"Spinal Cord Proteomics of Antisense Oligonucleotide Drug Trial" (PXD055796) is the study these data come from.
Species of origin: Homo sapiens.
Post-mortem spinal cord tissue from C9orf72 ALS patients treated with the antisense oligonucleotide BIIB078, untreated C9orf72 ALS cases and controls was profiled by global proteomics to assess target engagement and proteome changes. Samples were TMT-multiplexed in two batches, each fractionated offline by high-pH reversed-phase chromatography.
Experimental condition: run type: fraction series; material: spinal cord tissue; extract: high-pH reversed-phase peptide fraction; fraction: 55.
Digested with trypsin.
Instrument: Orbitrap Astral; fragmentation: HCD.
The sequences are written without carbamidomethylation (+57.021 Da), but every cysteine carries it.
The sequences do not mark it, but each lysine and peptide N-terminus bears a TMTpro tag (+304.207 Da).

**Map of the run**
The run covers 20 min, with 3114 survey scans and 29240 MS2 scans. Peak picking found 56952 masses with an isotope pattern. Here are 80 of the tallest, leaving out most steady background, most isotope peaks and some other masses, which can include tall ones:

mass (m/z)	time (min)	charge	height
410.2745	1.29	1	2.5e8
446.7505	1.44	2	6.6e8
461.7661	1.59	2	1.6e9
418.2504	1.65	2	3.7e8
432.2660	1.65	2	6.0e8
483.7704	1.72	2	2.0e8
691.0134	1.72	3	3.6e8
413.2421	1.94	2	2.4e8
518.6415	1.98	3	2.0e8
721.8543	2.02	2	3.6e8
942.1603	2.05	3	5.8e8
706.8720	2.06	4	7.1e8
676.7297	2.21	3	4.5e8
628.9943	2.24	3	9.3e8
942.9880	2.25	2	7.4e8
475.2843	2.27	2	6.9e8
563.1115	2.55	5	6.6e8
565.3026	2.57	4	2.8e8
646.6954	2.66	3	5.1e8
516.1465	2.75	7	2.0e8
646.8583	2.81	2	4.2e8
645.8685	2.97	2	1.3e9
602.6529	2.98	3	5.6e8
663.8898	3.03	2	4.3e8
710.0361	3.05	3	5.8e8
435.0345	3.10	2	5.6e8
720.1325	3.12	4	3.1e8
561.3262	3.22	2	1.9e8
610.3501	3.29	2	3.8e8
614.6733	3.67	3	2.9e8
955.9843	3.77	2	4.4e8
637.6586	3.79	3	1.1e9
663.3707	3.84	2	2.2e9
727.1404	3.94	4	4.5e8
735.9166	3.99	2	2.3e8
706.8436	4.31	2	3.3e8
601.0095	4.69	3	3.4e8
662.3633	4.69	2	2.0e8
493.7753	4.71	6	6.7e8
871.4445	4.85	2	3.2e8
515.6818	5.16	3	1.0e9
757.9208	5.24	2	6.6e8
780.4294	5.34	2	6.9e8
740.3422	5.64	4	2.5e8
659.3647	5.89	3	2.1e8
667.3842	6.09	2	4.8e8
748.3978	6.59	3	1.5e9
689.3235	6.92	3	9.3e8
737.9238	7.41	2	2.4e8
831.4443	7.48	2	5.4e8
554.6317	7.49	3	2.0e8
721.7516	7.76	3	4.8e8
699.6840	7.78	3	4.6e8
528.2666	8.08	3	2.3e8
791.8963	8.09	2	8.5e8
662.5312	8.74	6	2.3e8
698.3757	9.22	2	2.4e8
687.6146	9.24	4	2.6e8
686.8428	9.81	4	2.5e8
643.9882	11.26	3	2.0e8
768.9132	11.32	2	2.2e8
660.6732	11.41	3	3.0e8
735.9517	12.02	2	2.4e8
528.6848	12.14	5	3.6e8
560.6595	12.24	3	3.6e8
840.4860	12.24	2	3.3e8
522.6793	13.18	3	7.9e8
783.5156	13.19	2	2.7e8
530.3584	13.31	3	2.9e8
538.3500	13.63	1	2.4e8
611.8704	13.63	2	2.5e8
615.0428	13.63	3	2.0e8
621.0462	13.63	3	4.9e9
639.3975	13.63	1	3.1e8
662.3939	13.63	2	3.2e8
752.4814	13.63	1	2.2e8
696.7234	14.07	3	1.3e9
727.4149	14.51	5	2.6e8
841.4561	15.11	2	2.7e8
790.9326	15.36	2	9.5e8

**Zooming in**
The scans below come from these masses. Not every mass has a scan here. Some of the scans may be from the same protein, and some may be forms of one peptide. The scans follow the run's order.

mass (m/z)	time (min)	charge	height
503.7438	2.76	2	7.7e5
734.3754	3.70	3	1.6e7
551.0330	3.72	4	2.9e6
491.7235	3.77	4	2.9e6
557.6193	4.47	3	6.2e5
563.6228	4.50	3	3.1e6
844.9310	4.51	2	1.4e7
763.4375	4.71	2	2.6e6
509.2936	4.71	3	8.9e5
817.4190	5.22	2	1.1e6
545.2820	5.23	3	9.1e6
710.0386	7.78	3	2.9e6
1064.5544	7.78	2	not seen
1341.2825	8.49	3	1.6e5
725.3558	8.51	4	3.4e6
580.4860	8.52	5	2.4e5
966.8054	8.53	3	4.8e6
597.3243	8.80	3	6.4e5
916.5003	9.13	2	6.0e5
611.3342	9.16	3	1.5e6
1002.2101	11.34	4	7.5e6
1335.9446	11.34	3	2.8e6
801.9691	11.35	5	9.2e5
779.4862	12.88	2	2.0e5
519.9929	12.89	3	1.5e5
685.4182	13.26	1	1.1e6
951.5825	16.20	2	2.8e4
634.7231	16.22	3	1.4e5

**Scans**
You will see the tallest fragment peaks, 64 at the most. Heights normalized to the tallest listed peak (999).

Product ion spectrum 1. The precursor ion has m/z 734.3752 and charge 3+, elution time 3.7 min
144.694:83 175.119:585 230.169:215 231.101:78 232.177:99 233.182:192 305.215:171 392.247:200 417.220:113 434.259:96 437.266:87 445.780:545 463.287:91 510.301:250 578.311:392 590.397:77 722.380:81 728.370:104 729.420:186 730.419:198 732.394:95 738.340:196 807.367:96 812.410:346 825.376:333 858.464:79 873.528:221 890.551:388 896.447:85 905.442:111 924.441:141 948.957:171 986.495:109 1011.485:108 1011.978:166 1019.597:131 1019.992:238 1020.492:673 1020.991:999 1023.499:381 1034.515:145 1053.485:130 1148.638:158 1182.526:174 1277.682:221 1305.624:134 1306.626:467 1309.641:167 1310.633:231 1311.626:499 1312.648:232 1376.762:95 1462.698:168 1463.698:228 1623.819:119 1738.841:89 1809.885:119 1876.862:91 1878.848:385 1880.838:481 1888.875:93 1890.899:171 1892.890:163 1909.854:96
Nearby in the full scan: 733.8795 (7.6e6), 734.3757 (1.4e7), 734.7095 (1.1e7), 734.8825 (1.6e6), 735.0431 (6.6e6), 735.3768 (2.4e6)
Hits:
1. SADCSVEEEPWKR (confident)
From: Excitatory amino acid transporter 2 (SLC1A2, P43004)
Fragment assignments:
175.119 y1
890.551 y4
445.780 y4(2+)
1019.597 y5
510.301 y5(2+)
1148.638 y6
1277.682 y7
1376.762 y8
732.394 y9(2+)
1623.819 y10
812.410 y10(2+)
1738.841 y11
1809.885 y12
905.442 y12(2+)
392.247 b1
463.287 b2
578.311 b3
738.340 b4
825.376 b5
924.441 b6
1053.485 b7
1182.526 b8
590.397 y2-17
873.528 y4-17
437.266 y4-17(2+)
807.367 b5-18
896.447 a6
728.370 p-18(3+)
305.215 whole tag

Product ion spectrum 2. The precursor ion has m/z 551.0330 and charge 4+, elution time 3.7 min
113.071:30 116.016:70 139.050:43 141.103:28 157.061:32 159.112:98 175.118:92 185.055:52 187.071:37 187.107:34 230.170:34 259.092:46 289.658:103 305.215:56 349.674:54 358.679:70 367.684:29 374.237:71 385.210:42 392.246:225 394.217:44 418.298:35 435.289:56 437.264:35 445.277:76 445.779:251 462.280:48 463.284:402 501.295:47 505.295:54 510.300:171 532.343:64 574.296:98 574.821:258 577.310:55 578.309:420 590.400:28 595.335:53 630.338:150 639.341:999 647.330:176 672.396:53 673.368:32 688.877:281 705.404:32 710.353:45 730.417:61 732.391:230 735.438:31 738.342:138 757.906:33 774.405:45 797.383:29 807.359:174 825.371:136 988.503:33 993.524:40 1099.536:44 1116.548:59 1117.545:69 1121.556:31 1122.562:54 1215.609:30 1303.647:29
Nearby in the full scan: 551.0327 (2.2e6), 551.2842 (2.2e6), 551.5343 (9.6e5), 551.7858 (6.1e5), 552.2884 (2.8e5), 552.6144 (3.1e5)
Same neutral mass as scan 1, in a different charge state and at about the same time. The peaks in common include scan 1's b2, b3, b4, b5, y1, y4(2+), y5(2+) and y9(2+).
Hits:
1. SADCSVEEEPWKR (confident)
From: Excitatory amino acid transporter 2 (SLC1A2, P43004)
Fragment assignments:
175.118 y1
445.779 y4(2+)
510.300 y5(2+)
574.821 y6(2+)
639.341 y7(2+)
688.877 y8(2+)
732.391 y9(2+)
392.246 b1
463.284 b2
578.309 b3
738.342 b4
825.371 b5
437.264 y4-17(2+)
501.295 y5-18(2+)
630.338 y7-18(2+)
445.277 b2-18
807.359 b5-18
435.289 a2
159.112 internal SV-28
187.071 internal AD
187.107 internal SV
259.092 internal EE
305.215 whole tag

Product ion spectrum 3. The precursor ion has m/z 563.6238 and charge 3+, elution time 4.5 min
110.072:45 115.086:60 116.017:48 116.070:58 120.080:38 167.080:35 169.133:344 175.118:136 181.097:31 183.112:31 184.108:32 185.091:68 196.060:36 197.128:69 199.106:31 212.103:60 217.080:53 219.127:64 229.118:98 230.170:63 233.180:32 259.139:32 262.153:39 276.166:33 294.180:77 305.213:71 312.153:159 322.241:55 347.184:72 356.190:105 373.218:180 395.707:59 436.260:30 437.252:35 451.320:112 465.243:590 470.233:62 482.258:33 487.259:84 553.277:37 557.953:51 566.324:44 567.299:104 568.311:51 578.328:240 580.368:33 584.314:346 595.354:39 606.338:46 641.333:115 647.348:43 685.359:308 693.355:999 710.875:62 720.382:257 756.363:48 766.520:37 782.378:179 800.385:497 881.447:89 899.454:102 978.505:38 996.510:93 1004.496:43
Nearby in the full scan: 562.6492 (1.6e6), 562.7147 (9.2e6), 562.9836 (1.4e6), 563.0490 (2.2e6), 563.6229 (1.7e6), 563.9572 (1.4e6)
Hits:
1. CLDPVDTPNPTR (confident)
From: Antileukoproteinase (SLPI, P03973)
Fragment assignments:
175.118 y1
276.166 y2
373.218 y3
487.259 y4
584.314 y5
685.359 y6
800.385 y7
899.454 y8
996.510 y9
465.243 b1
578.328 b2
693.355 b3
1004.496 b6
259.139 y2-17
356.190 y3-17
470.233 y4-17
782.378 y7-18
881.447 y8-18
978.505 y9-18
437.252 a1
557.953 p-17(3+)
169.133 internal PV-28
181.097 internal TP-18
184.108 internal PN-28
197.128 internal PV
199.106 internal TP
212.103 internal PN
217.080 internal DT
229.118 internal LD
312.153 internal DPV
305.213 whole tag

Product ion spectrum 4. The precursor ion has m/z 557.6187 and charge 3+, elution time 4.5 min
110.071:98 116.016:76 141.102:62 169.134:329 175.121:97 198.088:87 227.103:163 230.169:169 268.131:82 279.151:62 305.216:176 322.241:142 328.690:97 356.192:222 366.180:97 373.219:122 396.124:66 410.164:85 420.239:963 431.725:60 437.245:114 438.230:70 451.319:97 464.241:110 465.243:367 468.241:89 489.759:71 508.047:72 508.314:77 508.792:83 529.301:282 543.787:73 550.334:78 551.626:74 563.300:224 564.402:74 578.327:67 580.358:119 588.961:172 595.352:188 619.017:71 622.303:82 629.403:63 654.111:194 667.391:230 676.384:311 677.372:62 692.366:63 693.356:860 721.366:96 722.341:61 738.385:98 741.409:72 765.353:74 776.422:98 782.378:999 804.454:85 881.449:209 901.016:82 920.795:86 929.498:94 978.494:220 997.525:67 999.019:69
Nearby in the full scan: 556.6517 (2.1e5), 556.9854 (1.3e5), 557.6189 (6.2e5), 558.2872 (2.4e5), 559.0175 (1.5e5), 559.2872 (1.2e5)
Relative to scan 3, the neutral mass is about 18.02 Da lighter. The peaks in common include that scan's b1, b2, b3, y1 and y3. Moved by the same mass: that scan's y7 to 782.378, y8 to 881.449, y9 to 978.494.
Hits:
1. CLDPVDT[-18.0106]PNPTR (tentative)
2. CLDPVD[-18.0106]TPNPTR (doubtful)
From: Antileukoproteinase (SLPI, P03973)
Fragment assignments, taking the likeliest candidate:
175.121 y1
373.219 y3
782.378 y7
881.449 y8
978.494 y9
489.759 y9(2+)
465.243 b1
578.327 b2
693.356 b3
356.192 y3-17
765.353 y7-17
437.245 a1
550.334 a2
551.626 p-18(3+)
410.164 internal DT[-18.0106]PN
305.216 whole tag

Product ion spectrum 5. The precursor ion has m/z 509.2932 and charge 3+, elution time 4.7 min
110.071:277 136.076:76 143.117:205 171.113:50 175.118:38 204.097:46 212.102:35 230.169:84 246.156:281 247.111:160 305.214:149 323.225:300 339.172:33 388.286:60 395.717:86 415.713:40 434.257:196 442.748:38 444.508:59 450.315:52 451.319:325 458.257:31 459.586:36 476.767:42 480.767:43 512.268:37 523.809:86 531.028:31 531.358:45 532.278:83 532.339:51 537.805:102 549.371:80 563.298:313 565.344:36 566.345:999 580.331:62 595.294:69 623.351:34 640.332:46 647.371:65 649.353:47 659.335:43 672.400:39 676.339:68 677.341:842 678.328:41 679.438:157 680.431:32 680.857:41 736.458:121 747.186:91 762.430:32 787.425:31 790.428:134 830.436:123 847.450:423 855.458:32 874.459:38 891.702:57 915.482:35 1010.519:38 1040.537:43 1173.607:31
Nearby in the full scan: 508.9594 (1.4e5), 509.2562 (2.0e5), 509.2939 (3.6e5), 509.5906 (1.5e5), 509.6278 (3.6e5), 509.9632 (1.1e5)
Hits:
1. EENLGIDK (confident)
From: Excitatory amino acid transporter 2 (SLC1A2, P43004)
Fragment assignments:
451.319 y1
566.345 y2
679.438 y3
736.458 y4
434.257 b1
563.298 b2
677.341 b3
790.428 b4
847.450 b5
537.805 y7-18(2+)
659.335 b3-18
649.353 a3
762.430 a4
143.117 internal LG-28
171.113 internal LG
305.214 whole tag

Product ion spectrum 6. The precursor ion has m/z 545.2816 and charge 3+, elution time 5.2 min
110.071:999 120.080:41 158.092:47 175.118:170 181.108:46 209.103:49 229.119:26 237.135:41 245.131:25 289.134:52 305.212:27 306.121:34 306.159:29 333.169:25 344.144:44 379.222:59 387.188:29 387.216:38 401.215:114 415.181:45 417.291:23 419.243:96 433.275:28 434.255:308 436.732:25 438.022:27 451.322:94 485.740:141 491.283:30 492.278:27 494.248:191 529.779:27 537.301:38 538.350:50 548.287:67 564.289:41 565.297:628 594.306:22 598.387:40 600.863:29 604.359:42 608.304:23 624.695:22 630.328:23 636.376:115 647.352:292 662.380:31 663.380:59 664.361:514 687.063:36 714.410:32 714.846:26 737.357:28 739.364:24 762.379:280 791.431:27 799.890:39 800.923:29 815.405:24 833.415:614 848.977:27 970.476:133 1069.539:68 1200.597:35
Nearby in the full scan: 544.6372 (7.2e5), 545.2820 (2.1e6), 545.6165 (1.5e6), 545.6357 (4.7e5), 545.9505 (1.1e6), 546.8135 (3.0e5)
Hits:
1. EMVHADVELMR (confident)
From: GDP-mannose 4,6 dehydratase (GMDS, O60547)
Fragment assignments:
175.118 y1
306.159 y2
419.243 y3
548.287 y4
647.352 y5
762.379 y6
833.415 y7
970.476 y8
485.740 y8(2+)
1069.539 y9
1200.597 y10
434.255 b1
565.297 b2
664.361 b3
401.215 b4(2+)
436.732 b5(2+)
494.248 b6(2+)
608.304 b8(2+)
158.092 y1-17
289.134 y2-17
630.328 y5-17
815.405 y7-18
537.301 a2
636.376 a3
181.108 internal HA-28
209.103 internal HA
229.119 internal VE
237.135 internal VH
245.131 internal LM
344.144 internal DVE
415.181 internal ADVE
110.071 immonium H
305.212 whole tag

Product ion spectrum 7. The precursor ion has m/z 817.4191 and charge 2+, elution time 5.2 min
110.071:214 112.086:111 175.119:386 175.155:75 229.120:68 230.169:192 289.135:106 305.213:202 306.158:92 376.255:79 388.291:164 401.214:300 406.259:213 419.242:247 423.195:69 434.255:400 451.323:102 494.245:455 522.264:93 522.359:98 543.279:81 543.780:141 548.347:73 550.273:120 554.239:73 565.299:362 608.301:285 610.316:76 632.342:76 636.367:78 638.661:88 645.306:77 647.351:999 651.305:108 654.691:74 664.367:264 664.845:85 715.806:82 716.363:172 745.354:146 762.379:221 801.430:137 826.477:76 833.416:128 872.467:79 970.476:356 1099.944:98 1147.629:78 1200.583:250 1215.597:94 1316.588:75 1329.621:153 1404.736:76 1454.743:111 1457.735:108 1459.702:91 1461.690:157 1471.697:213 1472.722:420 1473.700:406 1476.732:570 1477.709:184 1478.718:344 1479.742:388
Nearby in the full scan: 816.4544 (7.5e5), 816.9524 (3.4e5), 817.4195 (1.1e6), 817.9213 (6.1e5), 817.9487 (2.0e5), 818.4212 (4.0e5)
Same neutral mass as scan 6, in a different charge state and at about the same time. Shared peaks include scan 6's y1, y2, y3, y5, y6, y7, y8 and y10.
Hits:
1. EMVHADVELMR (confident)
From: GDP-mannose 4,6 dehydratase (GMDS, O60547)
Fragment assignments:
175.119 y1
306.158 y2
419.242 y3
647.351 y5
762.379 y6
833.416 y7
970.476 y8
1200.583 y10
434.255 b1
565.299 b2
664.367 b3
801.430 b4
872.467 b5
494.245 b6(2+)
543.780 b7(2+)
1215.597 b8
608.301 b8(2+)
664.845 b9(2+)
1459.702 b10
289.135 y2-17
745.354 y6-17
406.259 a1
636.367 a3
423.195 internal VHAD
110.071 immonium H
112.086 immonium R-17
305.213 whole tag

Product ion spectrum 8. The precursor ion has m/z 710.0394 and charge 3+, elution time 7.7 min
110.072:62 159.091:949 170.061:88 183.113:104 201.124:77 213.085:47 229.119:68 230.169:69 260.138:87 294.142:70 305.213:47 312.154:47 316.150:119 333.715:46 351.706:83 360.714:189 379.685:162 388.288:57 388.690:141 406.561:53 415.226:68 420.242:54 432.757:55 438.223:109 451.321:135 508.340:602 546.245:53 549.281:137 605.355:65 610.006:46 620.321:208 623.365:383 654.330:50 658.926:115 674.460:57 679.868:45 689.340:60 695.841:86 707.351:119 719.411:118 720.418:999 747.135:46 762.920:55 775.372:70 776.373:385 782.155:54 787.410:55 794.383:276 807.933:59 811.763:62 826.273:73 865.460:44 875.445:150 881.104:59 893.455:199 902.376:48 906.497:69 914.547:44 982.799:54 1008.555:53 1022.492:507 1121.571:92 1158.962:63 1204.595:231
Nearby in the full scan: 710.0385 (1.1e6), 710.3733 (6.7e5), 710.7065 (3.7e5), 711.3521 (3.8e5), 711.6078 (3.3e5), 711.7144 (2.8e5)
Hits:
1. DEASSVEVTWPDGK (confident)
From: Cartilage acidic protein 1 (CRTAC1, Q9NQ79)
Fragment assignments:
451.321 y1
508.340 y2
623.365 y3
720.418 y4
360.714 y4(2+)
906.497 y5
420.242 b1
549.281 b2
620.321 b3
707.351 b4
794.383 b5
893.455 b6
1022.492 b7
1121.571 b8
605.355 y3-18
351.706 y4-18(2+)
689.340 b4-18
776.373 b5-18
875.445 b6-18
1204.595 b9-18
865.460 a6
183.113 internal VT-18
201.124 internal VT
213.085 internal PD
229.119 internal VE
316.150 internal SVE
159.091 immonium W
305.213 whole tag

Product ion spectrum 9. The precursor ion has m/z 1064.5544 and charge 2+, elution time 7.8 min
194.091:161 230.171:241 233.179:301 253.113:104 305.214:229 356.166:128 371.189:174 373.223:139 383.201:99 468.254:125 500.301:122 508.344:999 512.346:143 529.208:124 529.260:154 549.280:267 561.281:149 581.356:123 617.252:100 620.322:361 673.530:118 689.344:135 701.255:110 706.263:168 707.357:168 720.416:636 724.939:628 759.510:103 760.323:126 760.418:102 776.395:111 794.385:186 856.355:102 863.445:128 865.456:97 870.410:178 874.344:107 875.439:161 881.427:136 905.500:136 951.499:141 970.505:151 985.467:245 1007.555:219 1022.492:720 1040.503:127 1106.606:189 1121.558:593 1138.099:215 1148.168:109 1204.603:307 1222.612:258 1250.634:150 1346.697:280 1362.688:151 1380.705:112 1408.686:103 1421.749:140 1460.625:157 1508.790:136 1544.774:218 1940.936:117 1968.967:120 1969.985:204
The same neutral mass as scan 8, in a different charge state and at about the same time. Recurring here: that scan's b2, b3, b4, b5, b7, b8, y2 and y4.
Hits:
1. DEASSVEVTWPDGK (confident)
From: Cartilage acidic protein 1 (CRTAC1, Q9NQ79)
Fragment assignments:
508.344 y2
720.416 y4
1007.555 y6
1106.606 y7
1421.749 y10
1508.790 y11
549.280 b2
620.322 b3
707.357 b4
794.385 b5
1022.492 b7
1121.558 b8
1222.612 b9
1408.686 b10
689.344 b4-18
875.439 b6-18
1204.603 b9-18
305.214 whole tag

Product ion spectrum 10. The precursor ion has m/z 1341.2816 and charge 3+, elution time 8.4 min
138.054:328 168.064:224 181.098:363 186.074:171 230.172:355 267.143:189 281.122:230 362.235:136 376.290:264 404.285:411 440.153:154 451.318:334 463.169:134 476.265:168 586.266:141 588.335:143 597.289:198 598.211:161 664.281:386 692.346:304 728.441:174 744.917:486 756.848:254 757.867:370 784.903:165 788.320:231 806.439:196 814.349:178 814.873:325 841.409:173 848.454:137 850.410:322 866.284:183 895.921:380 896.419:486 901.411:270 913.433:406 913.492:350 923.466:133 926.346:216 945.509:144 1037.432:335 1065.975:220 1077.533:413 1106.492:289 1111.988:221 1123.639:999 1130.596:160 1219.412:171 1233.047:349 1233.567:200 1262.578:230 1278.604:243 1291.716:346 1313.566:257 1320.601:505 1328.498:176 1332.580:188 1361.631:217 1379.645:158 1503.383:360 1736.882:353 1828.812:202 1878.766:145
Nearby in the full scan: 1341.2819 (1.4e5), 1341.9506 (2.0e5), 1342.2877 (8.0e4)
Hits:
1. VCELDENNTPM[+15.9949]CVCQDPTSCPAPIGEFEK (fairly confident)
From: SPARC (SPARC, P09486)
Fragment assignments:
451.318 y1
913.492 y5
1123.639 y7
1291.716 y9
1736.882 y13
404.285 b1
806.439 b4
1278.604 b8
1379.645 b9
1313.566 y20-17(2+)
1361.631 b9-18
376.290 a1

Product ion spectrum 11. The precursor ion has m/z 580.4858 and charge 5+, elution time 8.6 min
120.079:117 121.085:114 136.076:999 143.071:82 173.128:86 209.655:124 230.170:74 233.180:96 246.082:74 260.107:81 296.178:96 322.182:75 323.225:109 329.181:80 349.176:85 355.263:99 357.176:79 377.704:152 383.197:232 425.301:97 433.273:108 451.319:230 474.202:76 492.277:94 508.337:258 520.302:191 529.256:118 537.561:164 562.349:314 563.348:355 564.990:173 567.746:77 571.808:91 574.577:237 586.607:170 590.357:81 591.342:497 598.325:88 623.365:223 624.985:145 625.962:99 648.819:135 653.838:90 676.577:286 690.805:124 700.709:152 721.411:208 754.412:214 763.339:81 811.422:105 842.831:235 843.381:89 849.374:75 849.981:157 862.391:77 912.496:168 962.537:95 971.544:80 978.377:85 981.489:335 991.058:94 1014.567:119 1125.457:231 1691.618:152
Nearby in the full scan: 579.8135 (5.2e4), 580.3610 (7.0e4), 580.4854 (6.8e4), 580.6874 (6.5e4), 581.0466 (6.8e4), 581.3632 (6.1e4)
Hits:
1. TGGAYGEDLGADYNLSQVCDGK (fairly confident)
From: Fatty acid synthase (FASN, P49327)
Fragment assignments:
451.319 y1
508.337 y2
623.365 y3
520.302 b3
591.342 b4
754.412 b5
811.422 b6
383.197 y4-18(2+)
653.838 y9-18(2+)
563.348 a4
329.181 internal LSQ
357.176 internal DLGA
136.076 immonium Y

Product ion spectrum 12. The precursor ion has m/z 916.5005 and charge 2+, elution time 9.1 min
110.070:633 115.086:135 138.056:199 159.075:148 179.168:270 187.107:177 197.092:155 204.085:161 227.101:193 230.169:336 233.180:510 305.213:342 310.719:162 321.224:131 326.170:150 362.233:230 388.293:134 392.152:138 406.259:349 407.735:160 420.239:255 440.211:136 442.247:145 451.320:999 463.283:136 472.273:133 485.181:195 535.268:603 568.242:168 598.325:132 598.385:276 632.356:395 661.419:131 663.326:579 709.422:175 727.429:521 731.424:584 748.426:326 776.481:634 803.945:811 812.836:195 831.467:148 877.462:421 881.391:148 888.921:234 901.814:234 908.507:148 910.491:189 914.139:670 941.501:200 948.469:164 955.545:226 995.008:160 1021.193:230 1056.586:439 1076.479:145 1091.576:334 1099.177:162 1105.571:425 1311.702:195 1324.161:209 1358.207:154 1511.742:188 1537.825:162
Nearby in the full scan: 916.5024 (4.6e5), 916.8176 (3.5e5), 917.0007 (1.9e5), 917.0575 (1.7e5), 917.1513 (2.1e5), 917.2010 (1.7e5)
Hits:
1. DDQITLDEFK (confident)
From: Visinin-like protein 1 (VSNL1, P62760)
Fragment assignments:
451.320 y1
598.385 y2
727.429 y3
955.545 y5
1056.586 y6
420.239 b1
535.268 b2
663.326 b3
877.462 b5
1105.571 b7
709.422 y3-18
305.213 whole tag

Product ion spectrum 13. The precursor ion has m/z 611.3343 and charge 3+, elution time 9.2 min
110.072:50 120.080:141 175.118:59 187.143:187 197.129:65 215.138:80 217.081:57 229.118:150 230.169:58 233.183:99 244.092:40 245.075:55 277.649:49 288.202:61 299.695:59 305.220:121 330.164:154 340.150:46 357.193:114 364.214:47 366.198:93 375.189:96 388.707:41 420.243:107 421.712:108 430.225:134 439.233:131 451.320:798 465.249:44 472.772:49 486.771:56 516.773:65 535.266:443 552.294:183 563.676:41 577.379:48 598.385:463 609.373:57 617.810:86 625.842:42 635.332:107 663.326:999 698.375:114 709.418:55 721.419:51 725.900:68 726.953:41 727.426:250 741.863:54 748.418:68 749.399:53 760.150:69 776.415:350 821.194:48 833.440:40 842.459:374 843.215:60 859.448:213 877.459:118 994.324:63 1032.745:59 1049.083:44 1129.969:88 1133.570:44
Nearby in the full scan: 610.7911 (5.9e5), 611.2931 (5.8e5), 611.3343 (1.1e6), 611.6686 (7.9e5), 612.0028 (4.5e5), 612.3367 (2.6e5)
The same neutral mass as scan 12, in a different charge state and at about the same time. Shared peaks include scan 12's b1, b2, b3, b5, y1, y2 and y3.
Hits:
1. DDQITLDEFK (confident)
From: Visinin-like protein 1 (VSNL1, P62760)
Fragment assignments:
451.320 y1
598.385 y2
299.695 y2(2+)
727.426 y3
364.214 y3(2+)
842.459 y4
420.243 b1
535.266 b2
663.326 b3
776.415 b4
877.459 b5
709.418 y3-18
698.375 y9-17(2+)
859.448 b5-18
635.332 a3
748.418 a4
187.143 internal IT-28
197.129 internal IT-18
215.138 internal IT
217.081 internal DE-28
229.118 internal LD
244.092 internal DQ
245.075 internal DE
330.164 internal TLD
120.080 immonium F

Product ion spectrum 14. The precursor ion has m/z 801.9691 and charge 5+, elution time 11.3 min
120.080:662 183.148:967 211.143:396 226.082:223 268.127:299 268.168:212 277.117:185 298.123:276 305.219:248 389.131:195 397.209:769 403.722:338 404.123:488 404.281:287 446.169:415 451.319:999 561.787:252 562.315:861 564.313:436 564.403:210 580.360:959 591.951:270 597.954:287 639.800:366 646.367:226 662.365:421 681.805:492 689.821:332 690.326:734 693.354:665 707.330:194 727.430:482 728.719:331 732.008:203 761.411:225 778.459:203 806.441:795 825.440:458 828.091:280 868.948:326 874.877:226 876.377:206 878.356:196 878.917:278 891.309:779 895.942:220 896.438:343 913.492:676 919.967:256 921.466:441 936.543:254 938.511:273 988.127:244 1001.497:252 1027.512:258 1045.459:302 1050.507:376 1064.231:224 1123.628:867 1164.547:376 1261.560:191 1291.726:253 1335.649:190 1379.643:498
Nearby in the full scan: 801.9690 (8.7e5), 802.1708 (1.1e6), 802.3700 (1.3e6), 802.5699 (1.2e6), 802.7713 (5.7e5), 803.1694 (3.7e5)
Against scan 10, the neutral mass is about 16.01 Da lighter. Recurring here: scan 10's b1, b4, b9, y1, y5, y7 and y9.
Hits:
1. VCELDENNTPMCVCQDPTSCPAPIGEFEK (confident)
From: SPARC (SPARC, P09486)
Fragment assignments:
451.319 y1
580.360 y2
727.430 y3
913.492 y5
1123.628 y7
562.315 y7(2+)
1291.726 y9
646.367 y9(2+)
868.948 y13(2+)
404.281 b1
564.313 b2
693.354 b3
806.441 b4
921.466 b5
1050.507 b6
1164.547 b7
1379.643 b9
1261.560 b8-17
183.148 internal PI-28
211.143 internal PI
277.117 internal EF
389.131 internal PMC
397.209 internal PIGE
404.123 internal CQD
446.169 internal PTSC
120.080 immonium F

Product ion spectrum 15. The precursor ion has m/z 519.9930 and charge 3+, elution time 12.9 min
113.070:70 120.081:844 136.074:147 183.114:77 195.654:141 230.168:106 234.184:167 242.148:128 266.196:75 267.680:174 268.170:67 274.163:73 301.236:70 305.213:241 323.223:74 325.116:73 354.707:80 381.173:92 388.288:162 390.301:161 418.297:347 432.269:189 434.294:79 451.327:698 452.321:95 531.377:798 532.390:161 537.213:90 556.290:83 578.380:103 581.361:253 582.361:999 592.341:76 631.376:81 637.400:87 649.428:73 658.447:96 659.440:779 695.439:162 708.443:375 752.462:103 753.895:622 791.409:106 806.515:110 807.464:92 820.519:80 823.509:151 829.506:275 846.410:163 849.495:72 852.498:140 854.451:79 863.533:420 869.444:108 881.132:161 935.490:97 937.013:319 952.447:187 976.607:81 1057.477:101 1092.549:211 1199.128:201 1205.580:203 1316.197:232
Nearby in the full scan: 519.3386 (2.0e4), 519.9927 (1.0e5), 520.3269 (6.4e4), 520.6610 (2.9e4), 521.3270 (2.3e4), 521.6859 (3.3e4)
Hits:
1. LIQFGLMK (confident)
From: GATOR1 complex protein NPRL2 (NPRL2, Q8WTW4)
Fragment assignments:
451.327 y1
582.361 y2
695.439 y3
752.462 y4
418.297 b1
531.377 b2
659.440 b3
806.515 b4
863.533 b5
976.607 b6
434.294 y1-17
390.301 a1
242.148 internal IQ
120.081 immonium F
305.213 whole tag

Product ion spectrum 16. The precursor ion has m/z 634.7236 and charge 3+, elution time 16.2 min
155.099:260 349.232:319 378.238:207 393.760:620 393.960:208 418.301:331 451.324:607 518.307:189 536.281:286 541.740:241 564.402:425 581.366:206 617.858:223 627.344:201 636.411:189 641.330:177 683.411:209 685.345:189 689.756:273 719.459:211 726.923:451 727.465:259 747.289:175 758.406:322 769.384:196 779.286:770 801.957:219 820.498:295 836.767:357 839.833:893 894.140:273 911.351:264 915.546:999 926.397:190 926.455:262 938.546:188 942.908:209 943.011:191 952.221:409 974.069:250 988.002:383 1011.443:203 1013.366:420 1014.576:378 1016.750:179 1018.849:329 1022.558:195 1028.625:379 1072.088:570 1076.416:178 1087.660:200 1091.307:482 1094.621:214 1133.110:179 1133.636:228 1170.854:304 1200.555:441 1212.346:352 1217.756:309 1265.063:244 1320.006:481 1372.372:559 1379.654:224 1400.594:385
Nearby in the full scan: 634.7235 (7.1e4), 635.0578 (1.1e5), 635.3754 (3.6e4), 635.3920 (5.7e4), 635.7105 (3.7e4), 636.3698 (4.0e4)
Hits:
1. IPSLAELFYLK (fairly confident)
From: Cilia- and flagella-associated protein 410 (CFAP410, O43822)
Fragment assignments:
451.324 y1
564.402 y2
727.465 y3
418.301 b1
915.546 b6
1028.625 b7

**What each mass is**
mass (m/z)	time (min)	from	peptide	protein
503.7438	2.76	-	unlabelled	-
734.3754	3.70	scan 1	SADCSVEEEPWKR	SLC1A2
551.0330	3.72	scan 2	SADCSVEEEPWKR	SLC1A2
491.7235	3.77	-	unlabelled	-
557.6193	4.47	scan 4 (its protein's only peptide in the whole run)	CLDPVDT[-18.0106]PNPTR (site uncertain)	SLPI (rests on one peptide)
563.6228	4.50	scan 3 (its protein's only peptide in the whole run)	CLDPVDTPNPTR	SLPI (rests on one peptide)
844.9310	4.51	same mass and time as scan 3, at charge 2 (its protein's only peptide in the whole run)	CLDPVDTPNPTR	SLPI (rests on one peptide)
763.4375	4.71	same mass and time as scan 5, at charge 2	EENLGIDK	SLC1A2
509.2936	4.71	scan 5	EENLGIDK	SLC1A2
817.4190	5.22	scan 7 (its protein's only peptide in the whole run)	EMVHADVELMR	GMDS (rests on one peptide)
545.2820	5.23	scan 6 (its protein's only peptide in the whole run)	EMVHADVELMR	GMDS (rests on one peptide)
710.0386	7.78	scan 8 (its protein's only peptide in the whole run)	DEASSVEVTWPDGK	CRTAC1 (rests on one peptide)
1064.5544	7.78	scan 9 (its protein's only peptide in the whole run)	DEASSVEVTWPDGK	CRTAC1 (rests on one peptide)
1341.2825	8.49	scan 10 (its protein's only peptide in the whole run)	VCELDENNTPM[+15.9949]CVCQDPTSCPAPIGEFEK	SPARC (rests on one peptide)
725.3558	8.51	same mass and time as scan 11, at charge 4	TGGAYGEDLGADYNLSQVCDGK	FASN
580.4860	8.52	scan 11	TGGAYGEDLGADYNLSQVCDGK	FASN
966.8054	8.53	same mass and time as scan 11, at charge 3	TGGAYGEDLGADYNLSQVCDGK	FASN
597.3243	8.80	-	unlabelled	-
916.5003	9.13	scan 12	DDQITLDEFK	VSNL1
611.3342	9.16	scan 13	DDQITLDEFK	VSNL1
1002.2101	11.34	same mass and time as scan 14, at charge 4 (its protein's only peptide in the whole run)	VCELDENNTPMCVCQDPTSCPAPIGEFEK	SPARC (rests on one peptide)
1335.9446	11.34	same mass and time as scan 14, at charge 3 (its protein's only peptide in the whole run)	VCELDENNTPMCVCQDPTSCPAPIGEFEK	SPARC (rests on one peptide)
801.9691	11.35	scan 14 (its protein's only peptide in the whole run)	VCELDENNTPMCVCQDPTSCPAPIGEFEK	SPARC (rests on one peptide)
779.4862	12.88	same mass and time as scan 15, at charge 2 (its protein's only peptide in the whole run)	LIQFGLMK	NPRL2 (rests on one peptide)
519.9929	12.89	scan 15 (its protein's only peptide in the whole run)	LIQFGLMK	NPRL2 (rests on one peptide)
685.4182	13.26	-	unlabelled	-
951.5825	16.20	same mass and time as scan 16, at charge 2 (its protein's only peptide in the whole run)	IPSLAELFYLK	CFAP410 (rests on one peptide)
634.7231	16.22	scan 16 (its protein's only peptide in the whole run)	IPSLAELFYLK	CFAP410 (rests on one peptide)

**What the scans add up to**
- Scans 1, 2 and 5: 2 peptides of Excitatory amino acid transporter 2 (SLC1A2, P43004). These scans cover residues 376-383 and 560-572 of its 574 residues.